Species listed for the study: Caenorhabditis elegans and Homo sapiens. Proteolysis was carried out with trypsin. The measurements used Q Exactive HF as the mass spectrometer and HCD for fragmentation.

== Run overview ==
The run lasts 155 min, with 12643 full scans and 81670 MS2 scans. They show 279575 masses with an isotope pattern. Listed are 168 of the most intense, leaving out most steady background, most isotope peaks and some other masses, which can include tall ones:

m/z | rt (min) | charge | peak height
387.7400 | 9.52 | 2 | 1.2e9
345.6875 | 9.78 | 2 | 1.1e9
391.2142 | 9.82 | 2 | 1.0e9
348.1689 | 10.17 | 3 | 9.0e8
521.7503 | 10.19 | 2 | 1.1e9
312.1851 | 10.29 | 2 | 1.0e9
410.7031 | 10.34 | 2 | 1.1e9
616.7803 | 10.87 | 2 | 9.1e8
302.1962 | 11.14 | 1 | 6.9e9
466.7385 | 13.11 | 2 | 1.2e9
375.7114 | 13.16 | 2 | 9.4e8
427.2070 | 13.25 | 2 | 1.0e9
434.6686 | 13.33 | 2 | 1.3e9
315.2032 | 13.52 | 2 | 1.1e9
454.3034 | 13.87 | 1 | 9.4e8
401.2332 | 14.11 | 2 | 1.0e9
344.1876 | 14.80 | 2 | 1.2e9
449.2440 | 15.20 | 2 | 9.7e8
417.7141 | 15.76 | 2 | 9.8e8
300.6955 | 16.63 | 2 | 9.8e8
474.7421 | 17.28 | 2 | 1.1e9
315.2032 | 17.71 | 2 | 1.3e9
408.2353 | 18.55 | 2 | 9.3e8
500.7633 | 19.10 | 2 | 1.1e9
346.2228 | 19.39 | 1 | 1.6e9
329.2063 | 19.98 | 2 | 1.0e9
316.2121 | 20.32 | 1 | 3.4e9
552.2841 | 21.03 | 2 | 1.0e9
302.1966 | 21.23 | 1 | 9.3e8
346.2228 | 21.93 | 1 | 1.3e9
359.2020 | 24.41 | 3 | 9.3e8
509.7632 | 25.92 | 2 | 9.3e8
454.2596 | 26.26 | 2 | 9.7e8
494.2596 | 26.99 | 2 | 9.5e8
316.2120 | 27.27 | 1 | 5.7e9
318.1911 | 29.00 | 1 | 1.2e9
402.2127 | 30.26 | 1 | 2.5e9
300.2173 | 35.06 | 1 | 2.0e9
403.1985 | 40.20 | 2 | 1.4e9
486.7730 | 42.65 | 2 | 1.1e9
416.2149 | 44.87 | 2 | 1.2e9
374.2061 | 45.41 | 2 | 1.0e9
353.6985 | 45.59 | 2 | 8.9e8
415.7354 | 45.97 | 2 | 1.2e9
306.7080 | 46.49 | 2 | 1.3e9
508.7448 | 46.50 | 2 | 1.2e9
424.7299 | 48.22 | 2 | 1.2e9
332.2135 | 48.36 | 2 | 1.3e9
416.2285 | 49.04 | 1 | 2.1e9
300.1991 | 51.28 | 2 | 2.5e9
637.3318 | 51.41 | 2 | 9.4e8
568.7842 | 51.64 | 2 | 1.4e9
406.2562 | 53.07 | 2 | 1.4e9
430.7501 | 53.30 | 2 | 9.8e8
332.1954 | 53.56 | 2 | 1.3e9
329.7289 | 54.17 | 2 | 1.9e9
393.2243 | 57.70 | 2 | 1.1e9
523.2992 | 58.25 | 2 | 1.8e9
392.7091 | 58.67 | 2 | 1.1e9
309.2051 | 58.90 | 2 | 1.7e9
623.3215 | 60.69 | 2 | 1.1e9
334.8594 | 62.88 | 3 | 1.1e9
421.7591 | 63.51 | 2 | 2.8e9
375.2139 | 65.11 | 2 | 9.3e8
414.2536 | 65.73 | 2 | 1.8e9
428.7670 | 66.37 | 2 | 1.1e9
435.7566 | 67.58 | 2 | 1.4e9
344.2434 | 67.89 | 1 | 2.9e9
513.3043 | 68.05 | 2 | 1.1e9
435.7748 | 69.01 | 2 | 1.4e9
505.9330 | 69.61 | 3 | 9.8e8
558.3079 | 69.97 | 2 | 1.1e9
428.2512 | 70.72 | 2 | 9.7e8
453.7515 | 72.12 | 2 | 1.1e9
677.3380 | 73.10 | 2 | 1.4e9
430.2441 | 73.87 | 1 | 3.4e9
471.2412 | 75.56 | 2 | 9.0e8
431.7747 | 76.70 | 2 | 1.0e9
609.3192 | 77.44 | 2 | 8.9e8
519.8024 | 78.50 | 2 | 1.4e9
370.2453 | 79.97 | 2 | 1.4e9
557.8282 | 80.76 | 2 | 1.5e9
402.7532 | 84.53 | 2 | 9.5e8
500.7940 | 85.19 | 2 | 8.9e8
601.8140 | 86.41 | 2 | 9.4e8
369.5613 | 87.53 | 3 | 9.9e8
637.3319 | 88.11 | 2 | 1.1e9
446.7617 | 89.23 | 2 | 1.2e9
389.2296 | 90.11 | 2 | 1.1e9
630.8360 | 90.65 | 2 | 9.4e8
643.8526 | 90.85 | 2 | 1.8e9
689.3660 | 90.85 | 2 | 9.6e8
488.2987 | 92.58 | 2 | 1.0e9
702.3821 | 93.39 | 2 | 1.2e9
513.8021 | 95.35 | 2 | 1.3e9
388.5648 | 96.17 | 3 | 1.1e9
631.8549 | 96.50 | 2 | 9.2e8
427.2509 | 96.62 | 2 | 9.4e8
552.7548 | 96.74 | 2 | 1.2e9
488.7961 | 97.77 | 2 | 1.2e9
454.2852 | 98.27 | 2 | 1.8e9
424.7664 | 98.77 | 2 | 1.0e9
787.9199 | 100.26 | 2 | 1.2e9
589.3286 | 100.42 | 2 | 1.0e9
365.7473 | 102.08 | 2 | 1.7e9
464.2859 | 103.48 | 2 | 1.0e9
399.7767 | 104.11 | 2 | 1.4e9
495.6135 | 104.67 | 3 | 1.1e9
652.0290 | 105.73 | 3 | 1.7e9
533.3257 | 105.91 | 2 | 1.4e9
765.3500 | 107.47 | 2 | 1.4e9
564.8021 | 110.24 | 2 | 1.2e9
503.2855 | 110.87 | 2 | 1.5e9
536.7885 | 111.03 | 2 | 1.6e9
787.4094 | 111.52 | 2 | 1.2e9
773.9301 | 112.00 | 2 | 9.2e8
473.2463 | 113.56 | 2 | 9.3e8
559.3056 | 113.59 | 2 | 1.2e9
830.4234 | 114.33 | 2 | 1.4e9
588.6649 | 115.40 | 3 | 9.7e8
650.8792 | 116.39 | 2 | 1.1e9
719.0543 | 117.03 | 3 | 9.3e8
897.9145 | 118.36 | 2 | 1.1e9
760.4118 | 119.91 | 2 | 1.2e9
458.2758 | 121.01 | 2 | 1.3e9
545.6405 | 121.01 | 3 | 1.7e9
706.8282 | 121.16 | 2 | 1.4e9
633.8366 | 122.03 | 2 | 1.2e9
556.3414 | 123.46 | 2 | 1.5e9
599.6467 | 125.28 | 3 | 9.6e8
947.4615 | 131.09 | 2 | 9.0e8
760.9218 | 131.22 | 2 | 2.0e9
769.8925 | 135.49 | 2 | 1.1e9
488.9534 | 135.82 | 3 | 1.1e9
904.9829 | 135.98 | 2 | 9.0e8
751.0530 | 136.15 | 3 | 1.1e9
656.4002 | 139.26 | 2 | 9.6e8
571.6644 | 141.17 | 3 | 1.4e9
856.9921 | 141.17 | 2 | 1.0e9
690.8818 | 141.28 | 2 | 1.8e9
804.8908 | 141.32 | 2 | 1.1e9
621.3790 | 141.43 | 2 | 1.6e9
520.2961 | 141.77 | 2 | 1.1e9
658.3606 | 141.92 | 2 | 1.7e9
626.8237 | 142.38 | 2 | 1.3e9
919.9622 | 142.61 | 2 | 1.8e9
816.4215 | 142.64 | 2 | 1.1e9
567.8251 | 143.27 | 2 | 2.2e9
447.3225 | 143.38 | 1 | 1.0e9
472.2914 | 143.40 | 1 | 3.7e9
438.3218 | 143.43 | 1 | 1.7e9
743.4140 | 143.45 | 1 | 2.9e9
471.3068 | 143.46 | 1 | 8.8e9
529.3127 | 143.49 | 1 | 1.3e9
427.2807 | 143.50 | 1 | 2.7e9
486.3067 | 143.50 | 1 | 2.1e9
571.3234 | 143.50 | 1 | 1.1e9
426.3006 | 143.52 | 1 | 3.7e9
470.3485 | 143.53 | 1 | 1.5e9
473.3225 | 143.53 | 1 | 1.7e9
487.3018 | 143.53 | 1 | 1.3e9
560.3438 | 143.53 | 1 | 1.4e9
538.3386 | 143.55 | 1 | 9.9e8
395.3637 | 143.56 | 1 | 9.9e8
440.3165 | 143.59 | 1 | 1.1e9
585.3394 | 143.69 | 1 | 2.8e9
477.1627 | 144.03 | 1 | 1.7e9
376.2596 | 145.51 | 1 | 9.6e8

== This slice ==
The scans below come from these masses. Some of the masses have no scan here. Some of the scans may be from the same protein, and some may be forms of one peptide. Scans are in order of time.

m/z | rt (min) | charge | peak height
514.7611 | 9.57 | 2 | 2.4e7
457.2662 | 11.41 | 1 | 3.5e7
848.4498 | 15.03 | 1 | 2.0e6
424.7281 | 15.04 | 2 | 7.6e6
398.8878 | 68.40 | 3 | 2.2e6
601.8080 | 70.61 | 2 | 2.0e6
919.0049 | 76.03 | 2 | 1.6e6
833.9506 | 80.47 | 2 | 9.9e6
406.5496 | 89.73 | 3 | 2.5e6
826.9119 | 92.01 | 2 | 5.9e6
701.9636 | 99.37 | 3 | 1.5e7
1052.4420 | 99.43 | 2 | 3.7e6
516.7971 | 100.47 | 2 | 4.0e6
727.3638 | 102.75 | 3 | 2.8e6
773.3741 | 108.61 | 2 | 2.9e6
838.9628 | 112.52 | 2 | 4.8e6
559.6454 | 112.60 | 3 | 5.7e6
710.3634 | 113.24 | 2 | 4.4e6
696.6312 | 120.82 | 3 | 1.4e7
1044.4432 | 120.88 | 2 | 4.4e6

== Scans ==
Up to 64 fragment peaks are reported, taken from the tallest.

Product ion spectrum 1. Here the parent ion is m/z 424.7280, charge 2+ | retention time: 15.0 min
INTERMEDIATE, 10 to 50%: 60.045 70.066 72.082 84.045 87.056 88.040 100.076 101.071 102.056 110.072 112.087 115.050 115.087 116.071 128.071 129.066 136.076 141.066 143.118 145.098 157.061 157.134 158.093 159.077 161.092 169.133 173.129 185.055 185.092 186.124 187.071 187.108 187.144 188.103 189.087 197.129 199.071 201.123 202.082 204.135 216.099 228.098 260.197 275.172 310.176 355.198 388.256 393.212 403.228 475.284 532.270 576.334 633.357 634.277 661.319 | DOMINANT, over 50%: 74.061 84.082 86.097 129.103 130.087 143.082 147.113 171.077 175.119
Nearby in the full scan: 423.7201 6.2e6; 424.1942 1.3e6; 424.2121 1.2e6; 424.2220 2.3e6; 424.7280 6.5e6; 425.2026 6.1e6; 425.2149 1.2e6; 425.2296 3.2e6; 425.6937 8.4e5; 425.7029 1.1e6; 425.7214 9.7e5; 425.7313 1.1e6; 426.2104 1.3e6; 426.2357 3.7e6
Peak labels: 60.045 = immonium S; 74.061 = immonium T; 84.082 = immonium K-NH3; 86.097 = immonium L/I; 87.056 = a1+; 129.103 = y1-H2O+; 130.087 = y1-NH3+; 147.113 = y1+; 186.124 = y2-H2O+; 187.108 = y2-NH3+; 188.103 = a2+; 199.071 = b2-NH3+; 204.135 = y2+; 216.099 = b2+; 275.172 = y3+; 388.256 = y4+; 475.284 = y5+; 576.334 = y6+; 633.357 = y7+
ID: NTGTSLAGK (confidence 99%)

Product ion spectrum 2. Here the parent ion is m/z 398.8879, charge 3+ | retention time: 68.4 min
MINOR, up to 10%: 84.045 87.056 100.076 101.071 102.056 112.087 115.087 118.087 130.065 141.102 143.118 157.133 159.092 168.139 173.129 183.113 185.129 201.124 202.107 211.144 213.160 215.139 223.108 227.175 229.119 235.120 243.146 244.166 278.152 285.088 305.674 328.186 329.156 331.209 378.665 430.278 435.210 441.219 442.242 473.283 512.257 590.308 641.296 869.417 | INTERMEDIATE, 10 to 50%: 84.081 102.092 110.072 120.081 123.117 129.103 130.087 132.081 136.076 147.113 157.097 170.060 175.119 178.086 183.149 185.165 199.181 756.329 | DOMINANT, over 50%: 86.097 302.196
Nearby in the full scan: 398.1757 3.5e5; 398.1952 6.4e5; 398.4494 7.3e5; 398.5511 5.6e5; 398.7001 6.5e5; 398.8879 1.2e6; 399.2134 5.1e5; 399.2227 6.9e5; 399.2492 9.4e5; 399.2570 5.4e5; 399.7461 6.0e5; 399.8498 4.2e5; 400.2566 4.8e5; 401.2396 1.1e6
Peak labels: 84.045 = immonium E-H2O; 86.097 = immonium L/I; 102.056 = immonium E; 110.072 = immonium H; 112.087 = immonium R-NH3; 175.119 = y1+; 185.165 = a2+; 213.160 = b2+; 378.665 = y6++; 435.210 = y7++; 441.219 = y3+; 512.257 = y4+; 641.296 = y5+; 756.329 = y6+; 869.417 = y7+
ID: VILIDEAHER (confidence 95%)

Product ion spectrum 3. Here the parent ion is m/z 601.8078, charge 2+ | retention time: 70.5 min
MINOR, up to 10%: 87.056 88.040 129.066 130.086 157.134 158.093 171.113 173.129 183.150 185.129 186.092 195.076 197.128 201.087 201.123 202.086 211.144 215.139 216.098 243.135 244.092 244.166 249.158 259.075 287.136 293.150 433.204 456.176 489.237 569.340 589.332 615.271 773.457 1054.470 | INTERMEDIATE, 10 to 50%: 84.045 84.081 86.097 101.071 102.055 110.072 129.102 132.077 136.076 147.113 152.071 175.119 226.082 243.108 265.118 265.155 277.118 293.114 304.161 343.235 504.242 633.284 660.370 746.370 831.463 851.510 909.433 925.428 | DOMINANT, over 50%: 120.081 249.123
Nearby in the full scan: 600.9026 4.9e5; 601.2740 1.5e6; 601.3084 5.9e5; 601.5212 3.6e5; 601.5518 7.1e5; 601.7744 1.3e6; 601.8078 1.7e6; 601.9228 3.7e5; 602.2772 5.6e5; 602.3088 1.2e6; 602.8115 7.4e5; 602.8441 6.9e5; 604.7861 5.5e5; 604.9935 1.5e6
Peak labels: 84.045 = immonium E-H2O; 84.081 = immonium K-NH3; 86.097 = immonium L/I; 87.056 = a1+; 88.040 = immonium D; 101.071 = immonium Q; 102.055 = immonium E; 129.102 = y1-H2O+; 130.086 = y1-NH3+; 136.076 = immonium Y; 147.113 = y1+; 226.082 = b2-NH3+; 243.108 = b2+; 343.235 = y3+; 831.463 = y7+
ID: NQEPIYDPVK (confidence 90%)

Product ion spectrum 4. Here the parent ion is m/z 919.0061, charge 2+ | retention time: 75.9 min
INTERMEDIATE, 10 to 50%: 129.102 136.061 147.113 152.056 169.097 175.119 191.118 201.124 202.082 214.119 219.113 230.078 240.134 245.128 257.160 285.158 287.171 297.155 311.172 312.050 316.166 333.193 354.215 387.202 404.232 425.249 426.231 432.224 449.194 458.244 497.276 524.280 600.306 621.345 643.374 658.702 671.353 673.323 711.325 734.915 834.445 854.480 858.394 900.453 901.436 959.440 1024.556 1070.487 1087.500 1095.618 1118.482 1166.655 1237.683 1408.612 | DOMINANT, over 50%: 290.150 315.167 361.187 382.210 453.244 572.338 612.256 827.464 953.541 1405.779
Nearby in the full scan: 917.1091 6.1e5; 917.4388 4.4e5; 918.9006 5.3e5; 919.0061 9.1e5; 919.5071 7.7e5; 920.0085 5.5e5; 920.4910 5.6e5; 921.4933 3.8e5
Peak labels: 129.102 = y1-H2O+; 147.113 = y1+; 191.118 = a2+; 214.119 = int AAA; 219.113 = b2+; 240.134 = int AAP; 285.158 = int AAAA; 290.150 = b3+; 311.172 = int AAAP; 333.193 = a4+; 361.187 = b4+; 382.210 = int PAAAA; 404.232 = a5+; 432.224 = b5+; 453.244 = int PAAAAA; 572.338 = y5+; 600.306 = b7+; 643.374 = y6+; 671.353 = b8+; 953.541 = y10+; 1095.618 = y12+; 1166.655 = y13+; 1237.683 = y14+; 1405.779 = y16+
ID: FAAAAPAAAAAPAAAAPAAK(cm)K (confidence 70%); else something unlisted (confidence 30%)

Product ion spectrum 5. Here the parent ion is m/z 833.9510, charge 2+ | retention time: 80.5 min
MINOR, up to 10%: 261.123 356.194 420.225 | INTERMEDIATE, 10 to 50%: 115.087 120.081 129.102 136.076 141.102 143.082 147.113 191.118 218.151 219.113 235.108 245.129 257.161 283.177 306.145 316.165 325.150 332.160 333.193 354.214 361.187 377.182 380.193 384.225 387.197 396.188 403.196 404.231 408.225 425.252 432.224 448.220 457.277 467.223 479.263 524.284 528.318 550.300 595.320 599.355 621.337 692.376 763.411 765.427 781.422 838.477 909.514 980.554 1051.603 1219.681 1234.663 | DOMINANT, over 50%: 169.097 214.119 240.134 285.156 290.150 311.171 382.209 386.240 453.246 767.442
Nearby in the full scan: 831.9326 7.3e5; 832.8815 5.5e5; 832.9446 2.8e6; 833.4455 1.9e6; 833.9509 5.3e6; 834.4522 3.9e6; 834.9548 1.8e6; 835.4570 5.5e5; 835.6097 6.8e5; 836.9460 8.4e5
Peak labels: -
ID: unknown

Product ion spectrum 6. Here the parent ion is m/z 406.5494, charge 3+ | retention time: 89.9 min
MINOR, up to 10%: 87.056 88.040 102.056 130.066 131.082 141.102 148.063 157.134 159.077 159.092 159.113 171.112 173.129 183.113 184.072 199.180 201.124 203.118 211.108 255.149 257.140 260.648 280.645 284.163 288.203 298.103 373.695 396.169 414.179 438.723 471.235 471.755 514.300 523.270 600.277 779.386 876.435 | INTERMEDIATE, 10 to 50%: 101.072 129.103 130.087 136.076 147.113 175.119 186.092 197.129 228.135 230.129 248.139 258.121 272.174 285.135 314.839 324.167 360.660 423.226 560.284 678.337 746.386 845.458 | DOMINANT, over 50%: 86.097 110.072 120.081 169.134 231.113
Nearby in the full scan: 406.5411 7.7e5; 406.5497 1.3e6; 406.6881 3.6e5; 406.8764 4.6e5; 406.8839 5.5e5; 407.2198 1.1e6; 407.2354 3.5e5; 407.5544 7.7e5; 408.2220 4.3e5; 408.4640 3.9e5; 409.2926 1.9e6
Peak labels: 101.072 = a1+; 102.056 = immonium E; 110.072 = immonium H; 120.081 = immonium F; 129.103 = y1-H2O+; 130.066 = y2-NH3++; 130.087 = y1-NH3+; 147.113 = y1+; 248.139 = a2+; 258.121 = b2-H2O+; 280.645 = y4++; 284.163 = int PVS; 314.839 = y8+++; 324.167 = int SVH; 373.695 = y6++; 396.169 = int HFE-H2O; 414.179 = int HFE; 423.226 = y3+; 471.235 = int SVHF; 471.755 = y8++; 560.284 = y4+; 746.386 = y6+; 845.458 = y7+
ID: QFPVSVHFEK (confidence 99%)

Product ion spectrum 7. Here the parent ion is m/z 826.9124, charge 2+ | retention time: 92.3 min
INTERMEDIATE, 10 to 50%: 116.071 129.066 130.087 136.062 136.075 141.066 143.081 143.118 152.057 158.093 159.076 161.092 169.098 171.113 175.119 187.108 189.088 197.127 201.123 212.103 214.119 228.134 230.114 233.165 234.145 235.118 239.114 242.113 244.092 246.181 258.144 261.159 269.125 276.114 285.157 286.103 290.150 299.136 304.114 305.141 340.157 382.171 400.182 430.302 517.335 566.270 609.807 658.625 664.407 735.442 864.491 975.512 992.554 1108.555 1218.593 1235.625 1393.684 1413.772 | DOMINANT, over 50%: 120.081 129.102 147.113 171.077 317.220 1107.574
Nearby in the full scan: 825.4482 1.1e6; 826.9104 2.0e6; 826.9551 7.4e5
Peak labels: 120.081 = immonium F; 129.066 = int AG; 129.102 = y1-H2O+; 130.087 = y1-NH3+; 141.066 = int GT-H2O; 143.118 = int AV-CO; 147.113 = y1+; 159.076 = int GT; 161.092 = a2+; 171.077 = b2-H2O+; 171.113 = int AV; 189.088 = b2+; 201.123 = int SL; 212.103 = int TQ-H2O; 230.114 = int TQ; 242.113 = b3-H2O+; 244.092 = int QD; 246.181 = y2+; 299.136 = b4-H2O+; 317.220 = y3+; 400.182 = b5-H2O+; 430.302 = y4+; 517.335 = y5+; 609.807 = y11-NH3++; 664.407 = y6+; 735.442 = y7+; 864.491 = y8+; 975.512 = y9-NH3+; 992.554 = y9+; 1107.574 = y10+; 1218.593 = y11-NH3+; 1235.625 = y11+; 1393.684 = y13+
ID: STAGTQDQEAFSLAVK (confidence 99%)

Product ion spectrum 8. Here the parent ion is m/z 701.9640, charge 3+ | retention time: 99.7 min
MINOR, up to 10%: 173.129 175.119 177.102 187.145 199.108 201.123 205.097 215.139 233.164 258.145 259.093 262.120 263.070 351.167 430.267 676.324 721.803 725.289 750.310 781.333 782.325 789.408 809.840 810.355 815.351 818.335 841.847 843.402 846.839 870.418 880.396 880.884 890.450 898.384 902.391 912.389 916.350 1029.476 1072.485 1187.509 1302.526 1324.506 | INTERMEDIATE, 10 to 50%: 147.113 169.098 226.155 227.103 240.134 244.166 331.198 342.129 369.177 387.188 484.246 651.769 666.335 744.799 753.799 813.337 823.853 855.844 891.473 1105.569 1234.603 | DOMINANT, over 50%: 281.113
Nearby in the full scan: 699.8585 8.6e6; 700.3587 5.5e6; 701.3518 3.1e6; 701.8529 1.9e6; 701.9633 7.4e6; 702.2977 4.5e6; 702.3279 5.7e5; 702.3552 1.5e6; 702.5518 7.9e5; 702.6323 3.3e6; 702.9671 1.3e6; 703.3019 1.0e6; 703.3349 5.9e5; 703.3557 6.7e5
Peak labels: 177.102 = int GF-CO; 199.108 = int EP-CO; 205.097 = int GF; 226.155 = int PK; 227.103 = int EP; 240.134 = b2-H2O+; 258.145 = b2+; 259.093 = int EE; 262.120 = int GFG; 263.070 = int DM(ox); 281.113 = y2+; 369.177 = b3-H2O+; 387.188 = b3+; 651.769 = b11++; 725.289 = b12++; 744.799 = b13-H2O++; 753.799 = b13++; 818.335 = b14-H2O++; 846.839 = b15-H2O++; 855.844 = b15++; 870.418 = b7+; 912.389 = b16++; 1072.485 = b9+; 1187.509 = b10+; 1302.526 = b11+
ID: KEEPKEESDDDM(ox)GFGLFD (confidence 99%)

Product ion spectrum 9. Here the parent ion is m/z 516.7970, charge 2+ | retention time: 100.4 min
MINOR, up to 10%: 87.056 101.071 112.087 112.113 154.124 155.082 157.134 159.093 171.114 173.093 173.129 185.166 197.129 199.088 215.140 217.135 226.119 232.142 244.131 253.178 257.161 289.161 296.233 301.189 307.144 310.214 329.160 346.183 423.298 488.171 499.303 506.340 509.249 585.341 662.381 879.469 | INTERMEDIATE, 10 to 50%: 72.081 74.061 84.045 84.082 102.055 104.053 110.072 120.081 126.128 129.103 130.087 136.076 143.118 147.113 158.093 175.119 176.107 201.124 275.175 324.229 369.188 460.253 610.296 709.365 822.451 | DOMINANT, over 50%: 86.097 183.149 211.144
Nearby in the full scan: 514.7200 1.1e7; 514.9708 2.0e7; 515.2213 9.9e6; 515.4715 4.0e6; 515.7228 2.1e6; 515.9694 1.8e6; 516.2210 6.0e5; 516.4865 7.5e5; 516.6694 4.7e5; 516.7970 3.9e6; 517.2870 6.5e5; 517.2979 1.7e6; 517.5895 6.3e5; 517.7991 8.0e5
Peak labels: 86.097 = immonium L/I; 112.087 = immonium R-NH3; 136.076 = immonium Y; 158.093 = y1-NH3+; 175.119 = y1+; 183.149 = a2+; 211.144 = b2+; 232.142 = y2+; 289.161 = y3+; 296.233 = a3+; 324.229 = b3+; 460.253 = y8++; 709.365 = y6+; 822.451 = y7+
ID: LPLAK(cm)YGGR (confidence 65%); else something unlisted (confidence 35%)

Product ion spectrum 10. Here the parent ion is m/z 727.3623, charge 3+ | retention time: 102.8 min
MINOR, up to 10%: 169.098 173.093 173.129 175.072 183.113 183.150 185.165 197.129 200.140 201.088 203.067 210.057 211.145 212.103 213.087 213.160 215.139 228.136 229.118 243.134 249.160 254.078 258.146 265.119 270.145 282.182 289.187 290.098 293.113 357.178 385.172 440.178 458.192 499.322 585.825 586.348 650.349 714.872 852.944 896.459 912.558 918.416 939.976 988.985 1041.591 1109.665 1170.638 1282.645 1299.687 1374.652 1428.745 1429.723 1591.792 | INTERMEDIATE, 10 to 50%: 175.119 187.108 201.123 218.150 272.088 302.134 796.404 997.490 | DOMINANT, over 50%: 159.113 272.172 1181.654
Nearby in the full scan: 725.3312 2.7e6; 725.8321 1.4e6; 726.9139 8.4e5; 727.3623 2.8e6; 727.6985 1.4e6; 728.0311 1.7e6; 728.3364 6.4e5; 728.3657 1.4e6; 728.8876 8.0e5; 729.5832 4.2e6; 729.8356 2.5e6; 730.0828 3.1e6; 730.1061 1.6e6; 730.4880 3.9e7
Peak labels: 159.113 = a2+; 169.098 = b2-H2O+; 173.093 = int EA-CO; 175.072 = int SS; 183.150 = int PL-CO; 187.108 = b2+; 200.140 = y2-H2O+; 201.088 = int EA; 201.123 = y2-NH3+; 203.067 = int DS; 211.145 = int PL; 218.150 = y2+; 265.119 = int YE-CO; 272.088 = int DSS-H2O; 282.182 = int PLA; 289.187 = y3+; 290.098 = int DSS; 293.113 = int YE; 302.134 = b3+; 458.192 = b5-H2O+; 499.322 = y5+; 585.825 = y11++; 586.348 = y6+; 650.349 = y12++; 714.872 = y13++; 796.404 = y14++; 852.944 = y15++; 896.459 = y16++; 912.558 = y9+; 939.976 = y17++; 988.985 = y18-NH3++; 997.490 = y18++; 1041.591 = y10+; 1170.638 = y11+; 1282.645 = y12-NH3+; 1299.687 = y12+; 1428.745 = y13+; 1591.792 = y14+
ID: SVDSSIYEEEEARVSPLAAK (confidence 99%)

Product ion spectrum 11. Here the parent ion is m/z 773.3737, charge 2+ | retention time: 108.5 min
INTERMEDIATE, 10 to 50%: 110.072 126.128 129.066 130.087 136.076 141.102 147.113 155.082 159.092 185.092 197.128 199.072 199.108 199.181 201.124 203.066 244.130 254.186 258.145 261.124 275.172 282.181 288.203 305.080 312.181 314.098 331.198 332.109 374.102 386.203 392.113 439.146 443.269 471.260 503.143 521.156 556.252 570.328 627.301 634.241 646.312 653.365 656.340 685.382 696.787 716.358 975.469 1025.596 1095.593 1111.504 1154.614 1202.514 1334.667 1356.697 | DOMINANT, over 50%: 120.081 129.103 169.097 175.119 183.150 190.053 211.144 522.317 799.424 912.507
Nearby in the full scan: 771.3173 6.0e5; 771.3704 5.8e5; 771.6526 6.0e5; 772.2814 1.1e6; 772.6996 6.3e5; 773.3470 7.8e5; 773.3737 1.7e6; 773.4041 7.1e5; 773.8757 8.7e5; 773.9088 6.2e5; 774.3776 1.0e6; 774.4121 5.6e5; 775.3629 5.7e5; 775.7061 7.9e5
Peak labels: 110.072 = immonium H; 136.076 = immonium Y; 175.119 = y1+; 190.053 = b1+; 305.080 = b2+; 312.181 = y2+; 314.098 = int DSE-H2O; 332.109 = int DSE; 374.102 = b3-H2O+; 392.113 = b3+; 503.143 = b4-H2O+; 521.156 = b4+; 522.317 = y4+; 634.241 = b5+; 685.382 = y5+; 799.424 = y6+; 912.507 = y7+; 1025.596 = y8+; 1356.697 = y11+
ID: (ac)-M(ox)DSEILNYPIHR (confidence 99%)

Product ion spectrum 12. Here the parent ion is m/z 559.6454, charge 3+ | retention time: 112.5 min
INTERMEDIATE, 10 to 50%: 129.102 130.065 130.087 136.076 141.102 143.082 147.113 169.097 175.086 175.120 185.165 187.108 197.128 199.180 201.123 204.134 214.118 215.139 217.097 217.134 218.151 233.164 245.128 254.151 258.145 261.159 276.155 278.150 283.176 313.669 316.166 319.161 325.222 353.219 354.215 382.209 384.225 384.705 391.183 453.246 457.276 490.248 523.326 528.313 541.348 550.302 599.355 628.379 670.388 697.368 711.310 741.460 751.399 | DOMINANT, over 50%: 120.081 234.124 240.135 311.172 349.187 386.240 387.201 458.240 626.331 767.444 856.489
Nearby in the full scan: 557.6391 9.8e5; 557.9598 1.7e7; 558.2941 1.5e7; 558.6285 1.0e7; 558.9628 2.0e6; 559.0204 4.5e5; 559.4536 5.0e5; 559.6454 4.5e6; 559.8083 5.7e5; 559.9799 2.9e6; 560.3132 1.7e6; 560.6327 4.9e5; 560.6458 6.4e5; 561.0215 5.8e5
Peak labels: 120.081 = immonium F; 129.102 = y1-H2O+; 130.087 = y1-NH3+; 147.113 = y1+; 201.123 = y2-NH3+; 214.118 = int AAA; 217.134 = a2+; 218.151 = y2+; 240.135 = int AAP; 245.128 = b2+; 311.172 = int AAAP; 316.166 = b3+; 382.209 = int PAAAA; 384.225 = y9++; 386.240 = y4+; 387.201 = b4+; 453.246 = int PAAAAA; 457.276 = y5+; 458.240 = b5+; 528.313 = y6+; 599.355 = y7+; 626.331 = b7+; 670.388 = y8+; 697.368 = b8+; 767.444 = y9+
ID: (+26)-FAAAAPAAAAAPAAAAPAAK (confidence 85%); else something unlisted (confidence 15%)

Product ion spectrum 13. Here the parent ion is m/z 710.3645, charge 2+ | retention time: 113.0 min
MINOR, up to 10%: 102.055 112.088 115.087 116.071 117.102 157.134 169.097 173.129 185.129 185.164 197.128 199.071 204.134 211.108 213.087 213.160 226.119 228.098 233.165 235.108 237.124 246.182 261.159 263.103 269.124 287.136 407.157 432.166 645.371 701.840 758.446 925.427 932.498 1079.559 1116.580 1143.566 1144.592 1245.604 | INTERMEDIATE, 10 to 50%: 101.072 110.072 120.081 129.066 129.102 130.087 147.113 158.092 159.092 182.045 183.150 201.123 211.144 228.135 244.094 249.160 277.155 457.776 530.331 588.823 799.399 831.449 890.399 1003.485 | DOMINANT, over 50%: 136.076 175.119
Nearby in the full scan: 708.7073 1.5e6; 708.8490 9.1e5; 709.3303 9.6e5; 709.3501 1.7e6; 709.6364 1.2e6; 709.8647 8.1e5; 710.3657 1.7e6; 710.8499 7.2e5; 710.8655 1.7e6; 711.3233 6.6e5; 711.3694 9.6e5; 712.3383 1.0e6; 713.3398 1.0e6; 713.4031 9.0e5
Peak labels: 101.072 = immonium Q; 120.081 = immonium F; 129.102 = y1-H2O+; 130.087 = y1-NH3+; 136.076 = immonium Y; 147.113 = y1+; 246.182 = y2+; 249.160 = a2+; 277.155 = b2+; 407.157 = int YQD; 799.399 = y6+; 1143.566 = y10+
ID: LYSSAVYQDFVK (confidence 90%)

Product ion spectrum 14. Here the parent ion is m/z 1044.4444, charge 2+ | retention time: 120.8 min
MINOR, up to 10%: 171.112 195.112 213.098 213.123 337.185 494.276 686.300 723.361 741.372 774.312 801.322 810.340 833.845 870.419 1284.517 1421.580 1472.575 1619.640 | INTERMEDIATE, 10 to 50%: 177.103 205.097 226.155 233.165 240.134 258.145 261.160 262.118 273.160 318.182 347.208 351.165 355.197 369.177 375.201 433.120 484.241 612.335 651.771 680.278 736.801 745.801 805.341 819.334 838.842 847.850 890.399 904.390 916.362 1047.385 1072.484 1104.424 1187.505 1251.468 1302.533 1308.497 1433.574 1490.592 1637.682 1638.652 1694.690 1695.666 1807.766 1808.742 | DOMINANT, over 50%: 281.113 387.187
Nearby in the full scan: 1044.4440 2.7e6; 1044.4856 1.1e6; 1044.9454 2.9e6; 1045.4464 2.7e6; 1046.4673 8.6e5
Against scan 8, the neutral mass is about 16.00 Da lighter. Recurring here: scan 8's b2+, b3+, b7+, b9+, b10+, b11+, b11++ and y2+. Shifted by that mass, divided by the ion's charge: that scan's b13++ to 745.801, b15++ to 847.850, b16++ to 904.390.
Peak labels: 171.112 = int GL; 177.103 = int GF-CO; 205.097 = int GF; 226.155 = int PK; 233.165 = int LF-CO; 240.134 = b2-H2O+; 258.145 = b2+; 261.160 = int LF; 262.118 = int GFG; 281.113 = y2+; 318.182 = int FGL; 337.185 = int EPK-H2O; 355.197 = int EPK; 369.177 = b3-H2O+; 375.201 = int GFGL; 387.187 = b3+; 433.120 = int SDDD; 484.241 = b4+; 612.335 = b5+; 651.771 = b11++; 686.300 = int PKEESD; 723.361 = b6-H2O+; 736.801 = b13-H2O++; 741.372 = b6+; 745.801 = b13++; 819.334 = b14++; 838.842 = b15-H2O++; 847.850 = b15++; 870.419 = b7+; 904.390 = b16++; 1072.484 = b9+; 1187.505 = b10+; 1284.517 = b11-H2O+; 1302.533 = b11+; 1433.574 = b12+; 1472.575 = b13-H2O+; 1490.592 = b13+; 1619.640 = b14-H2O+; 1694.690 = b15+; 1807.766 = b16+
ID: KEEPKEESDDDMGFGLFD (confidence 99%)

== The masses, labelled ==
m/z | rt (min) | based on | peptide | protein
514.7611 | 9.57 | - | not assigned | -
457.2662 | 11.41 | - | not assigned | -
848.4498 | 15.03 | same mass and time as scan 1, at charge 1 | NTGTSLAGK | idhg-2
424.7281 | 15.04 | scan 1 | NTGTSLAGK | idhg-2
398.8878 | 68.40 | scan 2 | VILIDEAHER | rha-2 (or a close relative)
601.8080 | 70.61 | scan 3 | NQEPIYDPVK | rha-2
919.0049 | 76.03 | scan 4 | FAAAAPAAAAAPAAAAPAAK(cm)K (uncertain) | rplp-0, if the peptide is right
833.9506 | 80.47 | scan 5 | not assigned | -
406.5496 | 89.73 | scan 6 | QFPVSVHFEK | rha-2
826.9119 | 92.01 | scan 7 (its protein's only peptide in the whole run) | STAGTQDQEAFSLAVK | Major sperm protein (Q21910) (rests on one peptide)
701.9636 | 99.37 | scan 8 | KEEPKEESDDDM(ox)GFGLFD | rplp-0 (or a close relative)
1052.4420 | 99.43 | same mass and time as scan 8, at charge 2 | KEEPKEESDDDM(ox)GFGLFD | rplp-0 (or a close relative)
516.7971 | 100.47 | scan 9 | LPLAK(cm)YGGR (uncertain) | idhg-2, if the peptide is right
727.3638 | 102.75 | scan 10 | SVDSSIYEEEEARVSPLAAK | C18B2.5
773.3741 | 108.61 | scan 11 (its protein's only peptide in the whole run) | (ac)-M(ox)DSEILNYPIHR | K Homology domain-containing protein (A0A1X7RBI4) (rests on one peptide)
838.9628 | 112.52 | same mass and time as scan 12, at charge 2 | (+26)-FAAAAPAAAAAPAAAAPAAK | rplp-0
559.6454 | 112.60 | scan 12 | (+26)-FAAAAPAAAAAPAAAAPAAK | rplp-0
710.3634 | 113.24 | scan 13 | LYSSAVYQDFVK | rha-2
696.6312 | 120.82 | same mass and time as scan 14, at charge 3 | KEEPKEESDDDMGFGLFD | rplp-0 (or a close relative)
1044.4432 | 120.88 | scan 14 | KEEPKEESDDDMGFGLFD | rplp-0 (or a close relative)

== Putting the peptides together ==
- Scans 2, 3, 6 and 13: 4 peptides of Putative ATP-dependent RNA helicase rha-2 (rha-2, P34305). These scans cover residues 351-360, 419-428, 670-681 and 999-1008 of its 1148 residues. 1 of the peptides could also come from a close relative.
- Scans 8, 12 and 14: 2 peptides of Large ribosomal subunit protein uL10 (rplp-0, Q93572). These scans cover residues 275-312 of its 312 residues. 1 of the peptides could also come from a close relative. Scan 4 may belong here too.